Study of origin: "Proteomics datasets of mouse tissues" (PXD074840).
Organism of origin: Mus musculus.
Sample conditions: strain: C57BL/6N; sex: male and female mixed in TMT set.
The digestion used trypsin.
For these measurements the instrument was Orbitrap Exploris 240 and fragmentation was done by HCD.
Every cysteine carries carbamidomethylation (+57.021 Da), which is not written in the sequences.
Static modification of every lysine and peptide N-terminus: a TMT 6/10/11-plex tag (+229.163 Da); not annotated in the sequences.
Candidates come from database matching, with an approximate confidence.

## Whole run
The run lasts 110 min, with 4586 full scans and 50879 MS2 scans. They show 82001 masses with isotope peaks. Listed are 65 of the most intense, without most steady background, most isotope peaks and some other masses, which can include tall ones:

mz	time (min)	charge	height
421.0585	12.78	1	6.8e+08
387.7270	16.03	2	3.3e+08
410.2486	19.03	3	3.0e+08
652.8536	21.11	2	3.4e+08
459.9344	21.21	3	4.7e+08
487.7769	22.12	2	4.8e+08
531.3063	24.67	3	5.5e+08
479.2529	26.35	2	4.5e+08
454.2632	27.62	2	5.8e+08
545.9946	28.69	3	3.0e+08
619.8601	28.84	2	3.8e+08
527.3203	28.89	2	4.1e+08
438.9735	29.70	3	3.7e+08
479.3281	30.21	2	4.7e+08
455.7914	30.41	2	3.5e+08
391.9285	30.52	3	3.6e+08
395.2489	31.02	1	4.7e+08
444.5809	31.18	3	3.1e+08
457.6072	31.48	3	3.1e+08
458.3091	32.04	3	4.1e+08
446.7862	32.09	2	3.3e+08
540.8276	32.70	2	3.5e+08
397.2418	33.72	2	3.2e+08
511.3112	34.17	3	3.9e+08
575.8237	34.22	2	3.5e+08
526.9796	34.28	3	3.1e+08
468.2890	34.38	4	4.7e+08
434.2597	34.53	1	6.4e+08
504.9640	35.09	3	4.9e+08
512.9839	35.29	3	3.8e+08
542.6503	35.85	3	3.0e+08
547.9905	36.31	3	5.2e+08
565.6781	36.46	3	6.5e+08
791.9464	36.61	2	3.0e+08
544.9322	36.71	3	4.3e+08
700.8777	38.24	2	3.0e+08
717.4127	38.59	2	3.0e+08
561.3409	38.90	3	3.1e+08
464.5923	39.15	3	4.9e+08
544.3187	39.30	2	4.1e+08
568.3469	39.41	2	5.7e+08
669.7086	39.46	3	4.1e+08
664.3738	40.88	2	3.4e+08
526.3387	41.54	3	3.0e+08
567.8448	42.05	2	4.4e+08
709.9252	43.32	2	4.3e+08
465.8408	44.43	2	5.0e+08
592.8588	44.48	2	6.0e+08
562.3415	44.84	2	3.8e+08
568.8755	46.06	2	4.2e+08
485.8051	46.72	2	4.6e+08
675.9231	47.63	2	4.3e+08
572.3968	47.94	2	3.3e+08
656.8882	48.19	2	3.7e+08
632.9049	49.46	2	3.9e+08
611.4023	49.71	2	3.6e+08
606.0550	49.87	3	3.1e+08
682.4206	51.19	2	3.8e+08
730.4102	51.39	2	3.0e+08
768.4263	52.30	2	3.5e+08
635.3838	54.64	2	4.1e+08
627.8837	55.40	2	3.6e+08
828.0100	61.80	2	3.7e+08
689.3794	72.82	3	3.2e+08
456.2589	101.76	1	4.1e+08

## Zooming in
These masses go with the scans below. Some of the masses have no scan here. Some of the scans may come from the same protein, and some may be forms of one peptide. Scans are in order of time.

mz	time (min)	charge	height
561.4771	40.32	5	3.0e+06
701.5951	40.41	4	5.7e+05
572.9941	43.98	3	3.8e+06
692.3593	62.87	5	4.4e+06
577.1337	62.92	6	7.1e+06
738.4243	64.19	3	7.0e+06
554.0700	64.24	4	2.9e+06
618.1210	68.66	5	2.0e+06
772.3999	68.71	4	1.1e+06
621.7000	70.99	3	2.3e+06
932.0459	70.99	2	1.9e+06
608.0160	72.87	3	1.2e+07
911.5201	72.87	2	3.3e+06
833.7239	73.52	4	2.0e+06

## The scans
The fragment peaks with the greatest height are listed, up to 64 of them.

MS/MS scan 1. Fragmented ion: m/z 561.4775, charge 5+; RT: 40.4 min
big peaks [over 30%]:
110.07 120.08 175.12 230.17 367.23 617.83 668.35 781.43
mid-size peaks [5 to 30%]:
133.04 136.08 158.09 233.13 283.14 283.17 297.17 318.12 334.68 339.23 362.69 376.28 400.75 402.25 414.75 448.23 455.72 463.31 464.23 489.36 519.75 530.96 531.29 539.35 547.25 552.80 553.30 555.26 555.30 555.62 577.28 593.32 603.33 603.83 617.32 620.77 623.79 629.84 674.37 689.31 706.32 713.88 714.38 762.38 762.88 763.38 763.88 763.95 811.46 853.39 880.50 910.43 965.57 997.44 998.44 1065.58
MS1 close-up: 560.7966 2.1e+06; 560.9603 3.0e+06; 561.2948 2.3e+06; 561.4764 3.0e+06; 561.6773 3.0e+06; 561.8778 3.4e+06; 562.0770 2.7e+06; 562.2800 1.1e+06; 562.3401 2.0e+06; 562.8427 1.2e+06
Best candidate: HPEMADQAHMPYTNAVIHEVQR
Match confidence: confident
Peak labels:
  110.07 H immonium
  136.08 Y immonium
  158.09 y1-NH3
  175.12 y1
  230.17 cleaved tag
  297.17 b3²⁺
  334.68 y5²⁺
  339.23 a1
  362.69 b4²⁺
  367.23 b1
  402.25 y3
  455.72 b6²⁺
  519.75 b7²⁺
  531.29 y4
  547.25 PYTNA internal
  555.26 b8²⁺
  593.32 b3
  623.79 b9²⁺
  668.35 y5
  689.31 b10²⁺
  713.88 y12²⁺
  714.38 y12²⁺ isotope
  781.43 y6
  880.50 y7
  910.43 b6
  1065.58 y9
Looks chimeric with: RGLQGSFEELCR/3 at m/z 560.96, with y3 448.23, y4 577.28, y5 706.32, y6 853.39, y8 997.44

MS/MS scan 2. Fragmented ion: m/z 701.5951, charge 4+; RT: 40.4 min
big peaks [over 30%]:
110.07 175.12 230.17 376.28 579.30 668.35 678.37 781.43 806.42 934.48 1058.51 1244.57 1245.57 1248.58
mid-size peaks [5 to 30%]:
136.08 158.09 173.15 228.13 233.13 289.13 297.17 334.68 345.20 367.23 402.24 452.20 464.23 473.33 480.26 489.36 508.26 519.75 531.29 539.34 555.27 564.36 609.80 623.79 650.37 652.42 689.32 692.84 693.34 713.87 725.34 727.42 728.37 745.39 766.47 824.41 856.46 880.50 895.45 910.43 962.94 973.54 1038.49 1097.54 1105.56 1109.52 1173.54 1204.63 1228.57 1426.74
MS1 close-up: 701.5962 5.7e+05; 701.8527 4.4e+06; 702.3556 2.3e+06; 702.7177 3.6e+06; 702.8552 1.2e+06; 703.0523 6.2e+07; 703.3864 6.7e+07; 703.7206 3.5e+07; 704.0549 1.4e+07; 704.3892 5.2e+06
Same neutral mass as scan 1, at another charge and at about the same time. Recurring here: scan 1's y1, y3, y4, y5, y5²⁺, y6, y7 and y12²⁺.
Best candidate: HPEMADQAHMPYTNAVIHEVQR
Match confidence: confident
Peak labels:
  110.07 H immonium
  136.08 Y immonium
  158.09 y1-NH3
  175.12 y1
  230.17 cleaved tag
  297.17 b3²⁺
  334.68 y5²⁺
  367.23 b1
  402.24 y3
  519.75 b7²⁺
  531.29 y4
  555.27 b8²⁺
  623.79 b9²⁺
  668.35 y5
  689.32 b10²⁺
  713.87 y12²⁺
  781.43 y6
  880.50 y7
  910.43 b6
  1038.49 b7
  1109.52 b8
  1228.57 b9-H2O
  1426.74 y12

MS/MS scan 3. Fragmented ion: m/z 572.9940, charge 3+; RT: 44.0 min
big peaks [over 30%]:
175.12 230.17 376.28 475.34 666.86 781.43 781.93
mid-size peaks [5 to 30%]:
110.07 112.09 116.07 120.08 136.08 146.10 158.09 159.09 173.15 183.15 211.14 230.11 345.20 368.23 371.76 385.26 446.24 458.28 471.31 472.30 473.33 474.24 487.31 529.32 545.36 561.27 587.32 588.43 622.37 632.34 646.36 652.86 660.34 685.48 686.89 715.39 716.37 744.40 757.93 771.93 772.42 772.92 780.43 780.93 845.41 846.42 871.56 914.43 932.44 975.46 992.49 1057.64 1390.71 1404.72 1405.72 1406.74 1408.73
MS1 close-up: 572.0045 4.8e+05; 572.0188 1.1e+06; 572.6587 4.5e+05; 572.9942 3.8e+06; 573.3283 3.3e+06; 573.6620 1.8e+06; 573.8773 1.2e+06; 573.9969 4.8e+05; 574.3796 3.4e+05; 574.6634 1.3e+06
Best candidate: DESVWEKPLR
Match confidence: confident
Peak labels:
  112.09 R-NH3 immonium
  158.09 y1-NH3
  159.09 W immonium
  175.12 y1
  230.17 cleaved tag
  345.20 b1
  368.23 y3-NH3
  371.76 y4²⁺
  385.26 y3
  446.24 a2
  474.24 b2
  529.32 y6²⁺
  561.27 b3
  622.37 y8²⁺
  632.34 a4
  660.34 b4
  666.86 b7²⁺
  686.89 y9²⁺
  715.39 b8²⁺
  771.93 b9²⁺
  846.42 b5
  871.56 y5
  975.46 b6
  1057.64 y6

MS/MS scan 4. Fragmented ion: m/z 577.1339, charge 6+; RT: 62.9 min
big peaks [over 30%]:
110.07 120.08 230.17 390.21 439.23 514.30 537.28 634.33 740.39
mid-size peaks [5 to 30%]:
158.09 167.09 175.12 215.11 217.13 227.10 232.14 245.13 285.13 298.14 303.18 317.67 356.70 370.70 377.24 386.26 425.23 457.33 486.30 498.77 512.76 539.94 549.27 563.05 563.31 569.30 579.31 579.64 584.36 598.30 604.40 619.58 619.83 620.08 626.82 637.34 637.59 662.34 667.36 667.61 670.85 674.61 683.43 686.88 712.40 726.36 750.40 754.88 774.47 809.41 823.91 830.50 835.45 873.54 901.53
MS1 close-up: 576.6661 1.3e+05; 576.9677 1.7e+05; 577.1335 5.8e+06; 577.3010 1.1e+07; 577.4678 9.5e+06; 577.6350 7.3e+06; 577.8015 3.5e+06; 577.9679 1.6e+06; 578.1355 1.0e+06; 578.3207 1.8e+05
Best candidate: FHPEHFLDAQGHFVKPEAFMPFSAGR
Match confidence: confident
Peak labels:
  110.07 H immonium
  120.08 F immonium
  158.09 y1-NH3
  175.12 y1
  215.11 y2-NH3
  217.13 PF-CO internal
  227.10 PE internal
  230.17 cleaved tag
  232.14 y2
  245.13 PF internal
  285.13 HF internal
  298.14 PEA internal
  303.18 y3
  317.67 y6²⁺
  370.70 b4²⁺
  377.24 b1
  390.21 y4
  439.23 b5²⁺
  457.33 VK internal
  486.30 a2
  512.76 b6²⁺
  514.30 b2
  537.28 y5
  549.27 b12³⁺
  569.30 b7²⁺
  584.36 KPE internal
  598.30 b13³⁺
  604.40 FVK internal
  626.82 b8²⁺
  634.33 y6
  662.34 b9²⁺
  683.43 VKPE internal
  712.40 a4
  740.39 b4
  750.40 b15³⁺
  754.88 b11²⁺

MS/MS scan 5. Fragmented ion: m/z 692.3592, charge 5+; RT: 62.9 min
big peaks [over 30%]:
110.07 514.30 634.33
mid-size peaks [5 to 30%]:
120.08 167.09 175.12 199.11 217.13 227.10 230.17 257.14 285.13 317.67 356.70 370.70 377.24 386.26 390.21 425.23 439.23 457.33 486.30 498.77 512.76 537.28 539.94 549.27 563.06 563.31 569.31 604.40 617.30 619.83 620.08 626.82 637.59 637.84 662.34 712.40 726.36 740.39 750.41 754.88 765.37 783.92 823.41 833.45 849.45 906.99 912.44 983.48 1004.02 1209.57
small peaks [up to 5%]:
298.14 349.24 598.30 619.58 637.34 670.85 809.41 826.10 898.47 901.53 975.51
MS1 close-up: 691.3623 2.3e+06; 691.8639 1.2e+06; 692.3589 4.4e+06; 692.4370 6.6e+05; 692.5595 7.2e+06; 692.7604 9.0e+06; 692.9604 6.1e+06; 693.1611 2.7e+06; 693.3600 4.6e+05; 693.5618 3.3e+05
Same neutral mass as scan 4, at another charge and at about the same time. Shared peaks include scan 4's b12³⁺, b13³⁺, b15³⁺, y1, y4, y5, y6 and y6²⁺.
Best candidate: FHPEHFLDAQGHFVKPEAFMPFSAGR
Match confidence: confident
Peak labels:
  110.07 H immonium
  120.08 F immonium
  175.12 y1
  199.11 PE-CO internal
  227.10 PE internal
  230.17 cleaved tag
  257.14 HF-CO internal
  285.13 HF internal
  298.14 PEA internal
  317.67 y6²⁺
  349.24 a1
  370.70 b4²⁺
  377.24 b1
  390.21 y4
  439.23 b5²⁺
  457.33 VK internal
  486.30 a2
  512.76 b6²⁺
  514.30 b2
  537.28 y5
  549.27 b12³⁺
  569.31 b7²⁺
  598.30 b13³⁺
  604.40 FVK internal
  617.30 y6-NH3
  626.82 b8²⁺
  634.33 y6
  662.34 b9²⁺
  726.36 b10²⁺
  740.39 b4
  750.41 b15³⁺
  754.88 b11²⁺
  765.37 y7
  783.92 y12²⁺
  823.41 b12²⁺
  833.45 y13²⁺
  849.45 b18³⁺
  898.47 b19³⁺
  906.99 y14²⁺
  912.44 y8
  975.51 y15²⁺
  983.48 y9
  1004.02 y16²⁺
  1209.57 y11

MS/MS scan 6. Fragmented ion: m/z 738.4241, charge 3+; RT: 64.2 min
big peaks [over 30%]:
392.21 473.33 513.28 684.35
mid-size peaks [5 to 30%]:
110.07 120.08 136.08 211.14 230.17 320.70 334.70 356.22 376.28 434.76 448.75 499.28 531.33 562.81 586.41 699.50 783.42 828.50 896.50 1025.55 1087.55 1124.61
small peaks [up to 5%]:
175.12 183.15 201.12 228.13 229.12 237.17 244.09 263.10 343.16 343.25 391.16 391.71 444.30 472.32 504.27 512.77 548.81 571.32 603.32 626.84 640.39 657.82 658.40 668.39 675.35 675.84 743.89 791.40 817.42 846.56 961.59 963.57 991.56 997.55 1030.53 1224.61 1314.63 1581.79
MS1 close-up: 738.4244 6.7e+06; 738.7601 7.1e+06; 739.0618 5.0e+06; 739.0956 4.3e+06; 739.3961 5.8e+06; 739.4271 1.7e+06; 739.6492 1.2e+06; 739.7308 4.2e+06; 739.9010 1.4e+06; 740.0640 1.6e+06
Best candidate: ITSHDIEVQDFLIPK
Match confidence: confident
Peak labels:
  110.07 H immonium
  120.08 F immonium
  183.15 IP-CO internal
  201.12 DI-CO internal
  211.14 IP internal
  228.13 VQ internal
  229.12 DI internal
  230.17 cleaved tag
  237.17 y2²⁺
  244.09 QD internal
  263.10 DF internal
  334.70 b4²⁺
  343.16 VQD internal
  343.25 b1
  376.28 y1
  391.16 QDF internal
  392.21 b5²⁺
  444.30 b2
  448.75 b6²⁺
  473.33 y2
  504.27 b7-H2O²⁺
  513.28 b7²⁺
  531.33 b3
  562.81 b8²⁺
  586.41 y3
  626.84 b9²⁺
  668.39 b4
  675.35 b10-H2O²⁺
  675.84 b10-NH3²⁺
  684.35 b10²⁺
  699.50 y4
  783.42 b5
  846.56 y5
  896.50 b6
  961.59 y6
  997.55 a7
  1025.55 b7
  1124.61 b8
Looks chimeric with: EVLSLGYHGNVVDLWER/3 at m/z 739.06, with y1 175.12, y4 603.32, b4 658.40, y6 817.42, b6 828.50, b7 991.56, y8 1030.53, y9 1087.55, y10 1224.61

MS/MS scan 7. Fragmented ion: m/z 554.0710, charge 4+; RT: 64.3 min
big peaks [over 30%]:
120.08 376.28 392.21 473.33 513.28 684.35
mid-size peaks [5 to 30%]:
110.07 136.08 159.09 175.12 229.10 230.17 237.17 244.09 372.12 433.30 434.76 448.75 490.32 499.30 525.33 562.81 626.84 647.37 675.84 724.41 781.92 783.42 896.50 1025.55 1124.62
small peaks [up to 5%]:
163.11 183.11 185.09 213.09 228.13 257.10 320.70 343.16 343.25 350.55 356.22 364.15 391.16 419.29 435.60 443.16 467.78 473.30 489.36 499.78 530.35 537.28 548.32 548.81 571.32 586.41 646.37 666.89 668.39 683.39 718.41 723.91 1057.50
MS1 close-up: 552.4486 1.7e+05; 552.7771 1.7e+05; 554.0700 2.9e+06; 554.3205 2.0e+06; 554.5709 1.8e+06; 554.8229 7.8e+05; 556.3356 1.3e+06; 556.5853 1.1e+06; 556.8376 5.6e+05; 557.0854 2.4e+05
Same neutral mass as scan 6, in a different charge state and at about the same time. Recurring here: that scan's b8, b8²⁺, b9²⁺, b10²⁺, y1, y2, y2²⁺ and y3.
Best candidate: ITSHDIEVQDFLIPK
Match confidence: confident
Peak labels:
  110.07 H immonium
  120.08 F immonium
  228.13 VQ internal
  230.17 cleaved tag
  237.17 y2²⁺
  244.09 QD internal
  343.16 VQD internal
  343.25 b1
  376.28 y1
  391.16 QDF internal
  392.21 b5²⁺
  448.75 b6²⁺
  473.33 y2
  513.28 b7²⁺
  562.81 b8²⁺
  586.41 y3
  626.84 b9²⁺
  668.39 b4
  675.84 b10-NH3²⁺
  684.35 b10²⁺
  783.42 b5
  896.50 b6
  1025.55 b7
  1124.62 b8

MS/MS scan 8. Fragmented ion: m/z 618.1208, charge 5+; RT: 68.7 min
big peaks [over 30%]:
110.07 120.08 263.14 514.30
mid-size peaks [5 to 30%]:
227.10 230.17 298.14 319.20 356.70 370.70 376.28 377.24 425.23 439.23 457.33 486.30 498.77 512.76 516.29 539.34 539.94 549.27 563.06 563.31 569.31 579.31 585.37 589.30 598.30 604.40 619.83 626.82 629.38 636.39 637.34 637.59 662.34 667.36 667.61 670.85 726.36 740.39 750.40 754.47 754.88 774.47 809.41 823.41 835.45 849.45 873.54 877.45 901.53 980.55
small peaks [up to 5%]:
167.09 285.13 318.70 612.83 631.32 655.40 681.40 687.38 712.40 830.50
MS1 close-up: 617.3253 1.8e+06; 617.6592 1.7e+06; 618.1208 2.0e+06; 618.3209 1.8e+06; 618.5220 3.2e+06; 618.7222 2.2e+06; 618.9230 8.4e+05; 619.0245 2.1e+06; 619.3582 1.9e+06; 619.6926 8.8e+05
Against scan 5, this peptide measures about 371.19 Da lighter. The peaks in common include scan 5's b9²⁺, b10²⁺, b11²⁺, b12²⁺, b12³⁺, b13³⁺, b15³⁺ and b18³⁺. Moved by the same mass: that scan's y6 to 263.14 (y2 here).
Best candidate: FHPEHFLDAQGHFVKPEAFMPF
Match confidence: confident
Peak labels:
  110.07 H immonium
  120.08 F immonium
  227.10 PE internal
  230.17 cleaved tag
  263.14 y2
  285.13 HF internal
  298.14 PEA internal
  370.70 b4²⁺
  377.24 b1
  439.23 b5²⁺
  457.33 VK internal
  486.30 a2
  512.76 b6²⁺
  514.30 b2
  549.27 b12³⁺
  569.31 b7²⁺
  598.30 b13³⁺
  604.40 FVK internal
  626.82 b8²⁺
  631.32 b14³⁺
  655.40 KPEA internal
  662.34 b9²⁺
  712.40 a4
  726.36 b10²⁺
  740.39 b4
  750.40 b15³⁺
  754.88 b11²⁺
  823.41 b12²⁺
  849.45 b18³⁺
  877.45 b5

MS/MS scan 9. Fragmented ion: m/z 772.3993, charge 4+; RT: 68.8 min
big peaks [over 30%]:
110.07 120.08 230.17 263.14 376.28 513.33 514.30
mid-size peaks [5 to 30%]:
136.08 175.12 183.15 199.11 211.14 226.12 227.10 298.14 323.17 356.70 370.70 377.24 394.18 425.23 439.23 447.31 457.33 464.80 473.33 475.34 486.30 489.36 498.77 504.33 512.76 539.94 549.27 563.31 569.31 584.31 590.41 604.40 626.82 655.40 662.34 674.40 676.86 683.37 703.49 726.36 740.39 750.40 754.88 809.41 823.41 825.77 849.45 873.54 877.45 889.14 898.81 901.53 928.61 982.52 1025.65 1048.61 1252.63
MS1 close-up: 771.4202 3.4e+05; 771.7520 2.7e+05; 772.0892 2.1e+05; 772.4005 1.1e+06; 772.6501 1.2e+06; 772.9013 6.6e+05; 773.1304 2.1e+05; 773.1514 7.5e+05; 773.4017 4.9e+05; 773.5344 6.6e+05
Same neutral mass as scan 8, in a different charge state and at about the same time. Shared peaks include that scan's b9²⁺, b10²⁺, b11²⁺, b12²⁺, b12³⁺, b15³⁺, b18³⁺ and y2.
Best candidate: FHPEHFLDAQGHFVKPEAFMPF
Match confidence: confident
Peak labels:
  110.07 H immonium
  120.08 F immonium
  199.11 PE-CO internal
  227.10 PE internal
  230.17 cleaved tag
  263.14 y2
  298.14 PEA internal
  370.70 b4²⁺
  377.24 b1
  394.18 y3
  439.23 b5²⁺
  457.33 VK internal
  486.30 a2
  512.76 b6²⁺
  514.30 b2
  549.27 b12³⁺
  569.31 b7²⁺
  604.40 FVK internal
  626.82 b8²⁺
  655.40 KPEA internal
  662.34 b9²⁺
  726.36 b10²⁺
  740.39 b4
  750.40 b15³⁺
  754.88 b11²⁺
  823.41 b12²⁺
  825.77 b17³⁺
  849.45 b18³⁺
  877.45 b5
  1252.63 b8

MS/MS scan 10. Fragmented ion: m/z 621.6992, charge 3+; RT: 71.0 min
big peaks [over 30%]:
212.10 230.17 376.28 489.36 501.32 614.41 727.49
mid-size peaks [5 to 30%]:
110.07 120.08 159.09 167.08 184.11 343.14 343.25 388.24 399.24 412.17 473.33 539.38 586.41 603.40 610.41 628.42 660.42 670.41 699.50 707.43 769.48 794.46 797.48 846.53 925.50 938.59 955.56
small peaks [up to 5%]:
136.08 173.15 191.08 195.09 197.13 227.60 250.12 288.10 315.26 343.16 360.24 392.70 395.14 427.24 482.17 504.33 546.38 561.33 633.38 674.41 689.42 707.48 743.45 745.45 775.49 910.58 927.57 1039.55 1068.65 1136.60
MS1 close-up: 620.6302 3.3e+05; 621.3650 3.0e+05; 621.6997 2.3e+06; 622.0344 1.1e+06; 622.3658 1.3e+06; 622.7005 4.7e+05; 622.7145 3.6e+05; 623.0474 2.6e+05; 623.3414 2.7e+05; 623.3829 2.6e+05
Best candidate: GTILLPNMSSMLK
Match confidence: leaning
Lower-ranked matches: GTILIPNMSSMLK, doubtful
These differ only by I and L, which have the same mass.
Peak labels for the first candidate:
  184.11 PN-CO internal
  212.10 PN internal
  230.17 cleaved tag
  343.14 PNM internal
  360.24 a2
  376.28 y1
  388.24 b2
  473.33 a3
  489.36 y2
  501.32 b3
  586.41 a4
  614.41 b4
  689.42 y4-H2O
  699.50 a5
  707.43 y4
  727.49 b5
  794.46 y5
  925.50 y6
  938.59 b7
  1039.55 y7
  1136.60 y8

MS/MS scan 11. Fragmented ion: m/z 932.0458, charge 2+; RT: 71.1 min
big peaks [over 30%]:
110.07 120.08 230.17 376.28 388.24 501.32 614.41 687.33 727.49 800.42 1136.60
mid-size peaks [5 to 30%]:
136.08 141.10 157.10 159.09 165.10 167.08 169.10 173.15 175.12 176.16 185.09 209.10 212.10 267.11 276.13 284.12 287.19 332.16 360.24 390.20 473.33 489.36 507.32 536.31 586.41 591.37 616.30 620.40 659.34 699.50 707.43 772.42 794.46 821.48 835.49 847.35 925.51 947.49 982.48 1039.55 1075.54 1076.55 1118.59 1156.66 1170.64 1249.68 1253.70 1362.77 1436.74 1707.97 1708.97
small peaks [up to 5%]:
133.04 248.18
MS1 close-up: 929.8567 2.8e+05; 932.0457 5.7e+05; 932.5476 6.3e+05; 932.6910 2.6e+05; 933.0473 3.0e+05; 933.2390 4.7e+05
Best candidate: GTILLPNMSSMLK
Match confidence: leaning
Lower-ranked matches: GTILIPNMSSMLK, doubtful
These differ only by I and L, which have the same mass.
Peak labels for the first candidate:
  212.10 PN internal
  230.17 cleaved tag
  287.19 b1
  360.24 a2
  376.28 y1
  388.24 b2
  473.33 a3
  489.36 y2
  501.32 b3
  586.41 a4
  614.41 b4
  620.40 y3
  699.50 a5
  707.43 y4
  727.49 b5
  794.46 y5
  925.51 y6
  1039.55 y7
  1118.59 y8-H2O
  1136.60 y8
  1156.66 b9
  1249.68 y9
  1362.77 y10

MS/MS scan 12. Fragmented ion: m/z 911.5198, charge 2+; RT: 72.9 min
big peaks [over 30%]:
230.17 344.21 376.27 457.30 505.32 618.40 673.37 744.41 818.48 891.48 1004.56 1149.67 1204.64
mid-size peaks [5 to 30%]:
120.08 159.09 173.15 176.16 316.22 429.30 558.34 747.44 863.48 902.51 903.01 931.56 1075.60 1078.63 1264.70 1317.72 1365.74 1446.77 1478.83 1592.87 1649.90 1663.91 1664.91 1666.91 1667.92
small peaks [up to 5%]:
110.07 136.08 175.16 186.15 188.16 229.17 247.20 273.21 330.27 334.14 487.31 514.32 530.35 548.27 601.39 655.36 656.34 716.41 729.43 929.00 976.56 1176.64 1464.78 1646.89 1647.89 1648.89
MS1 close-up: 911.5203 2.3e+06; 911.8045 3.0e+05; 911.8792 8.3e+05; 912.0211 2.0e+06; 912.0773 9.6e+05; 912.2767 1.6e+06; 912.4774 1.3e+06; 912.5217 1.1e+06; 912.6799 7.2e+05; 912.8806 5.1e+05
Best candidate: NLTDAFLAEIEK
Match confidence: confident
Peak labels:
  120.08 F immonium
  230.17 cleaved tag
  316.22 a1
  334.14 DAF internal
  344.21 b1
  376.27 y1
  429.30 a2
  457.30 b2
  487.31 y2-H2O
  505.32 y2
  530.35 a3
  558.34 b3
  618.40 y3
  655.36 b4-H2O
  656.34 b4-NH3
  673.37 b4
  716.41 a5
  729.43 y4-H2O
  744.41 b5
  747.44 y4
  818.48 y5
  863.48 a6
  891.48 b6
  902.51 prec-H2O²⁺
  903.01 prec-NH3²⁺
  931.56 y6
  976.56 a7
  1004.56 b7
  1075.60 b8
  1078.63 y7
  1149.67 y8
  1176.64 a9
  1204.64 b9
  1264.70 y9
  1317.72 b10
  1365.74 y10
  1446.77 b11
  1478.83 y11

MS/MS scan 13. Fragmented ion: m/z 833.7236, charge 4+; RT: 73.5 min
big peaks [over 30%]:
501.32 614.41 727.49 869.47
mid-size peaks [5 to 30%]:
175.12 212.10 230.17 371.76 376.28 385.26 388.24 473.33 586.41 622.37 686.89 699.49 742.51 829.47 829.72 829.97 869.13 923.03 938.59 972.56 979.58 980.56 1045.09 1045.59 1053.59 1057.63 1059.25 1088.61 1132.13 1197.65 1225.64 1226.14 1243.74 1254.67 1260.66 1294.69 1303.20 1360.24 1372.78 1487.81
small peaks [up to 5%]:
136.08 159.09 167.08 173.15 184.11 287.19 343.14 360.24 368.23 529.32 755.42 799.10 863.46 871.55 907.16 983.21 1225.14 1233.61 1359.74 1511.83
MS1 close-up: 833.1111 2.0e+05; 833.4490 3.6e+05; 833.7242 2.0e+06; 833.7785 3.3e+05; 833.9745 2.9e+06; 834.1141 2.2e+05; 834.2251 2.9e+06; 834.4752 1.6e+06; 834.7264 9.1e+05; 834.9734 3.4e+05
Against scan 3, the neutral mass is about 1614.91 Da heavier. The peaks in common include that scan's y1, y3, y4²⁺, y5, y6, y6²⁺, y8²⁺ and y9²⁺.
Best candidate: GTILLPNMSSMLKDESVWEKPLR
Match confidence: confident
Peak labels:
  159.09 W immonium
  175.12 y1
  184.11 PN-CO internal
  212.10 PN internal
  230.17 cleaved tag
  287.19 b1
  343.14 PNM internal
  360.24 a2
  368.23 y3-NH3
  371.76 y4²⁺
  385.26 y3
  388.24 b2
  473.33 a3
  501.32 b3
  529.32 y6²⁺
  586.41 a4
  614.41 b4
  622.37 y8²⁺
  686.89 y9²⁺
  699.49 a5
  727.49 b5
  742.51 y4
  829.47 prec-NH3⁴⁺
  829.72 prec-NH3⁴⁺ isotope
  829.97 prec-NH3⁴⁺ 2nd isotope
  869.13 y18³⁺
  869.47 y18³⁺ isotope
  871.55 y5
  923.03 b13²⁺
  938.59 b7
  979.58 y12²⁺
  980.56 b14²⁺
  983.21 b20³⁺
  1057.63 y6
  1132.13 y15²⁺
  1197.65 y16²⁺
  1243.74 y8
  1254.67 y17²⁺
  1294.69 y18-NH3²⁺
  1303.20 y18²⁺
  1359.74 y19²⁺
  1360.24 y19²⁺ isotope
  1372.78 y9
  1487.81 b12

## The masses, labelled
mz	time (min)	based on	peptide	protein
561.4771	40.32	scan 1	HPEMADQAHMPYTNAVIHEVQR	Cyp2d9
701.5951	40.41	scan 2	HPEMADQAHMPYTNAVIHEVQR	Cyp2d9
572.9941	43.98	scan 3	DESVWEKPLR	Cyp2d9
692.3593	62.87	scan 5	FHPEHFLDAQGHFVKPEAFMPFSAGR	Cyp2d9 (or a close relative)
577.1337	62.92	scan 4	FHPEHFLDAQGHFVKPEAFMPFSAGR	Cyp2d9 (or a close relative)
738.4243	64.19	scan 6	ITSHDIEVQDFLIPK	Cyp2d9
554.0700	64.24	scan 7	ITSHDIEVQDFLIPK	Cyp2d9
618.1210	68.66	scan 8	FHPEHFLDAQGHFVKPEAFMPF	Cyp2d9 (or a close relative)
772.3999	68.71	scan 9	FHPEHFLDAQGHFVKPEAFMPF	Cyp2d9 (or a close relative)
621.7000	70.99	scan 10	GTILLPNMSSMLK (I or L uncertain)	Cyp2d9
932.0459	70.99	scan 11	GTILLPNMSSMLK (I or L uncertain)	Cyp2d9
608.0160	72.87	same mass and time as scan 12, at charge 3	NLTDAFLAEIEK	Cyp2d9 (or a close relative)
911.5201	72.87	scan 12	NLTDAFLAEIEK	Cyp2d9 (or a close relative)
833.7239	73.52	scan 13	GTILLPNMSSMLKDESVWEKPLR	Cyp2d9

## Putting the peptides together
- Scans 1, 2, 3, 4, 5, 6, 7, 8, 9, 10, 11, 12 and 13: 8 peptides of Cytochrome P450 2D9 (Cyp2d9, P11714). These scans cover residues 273-284, 347-368 and 380-443 of its 504 residues. 3 of the peptides could also come from a close relative.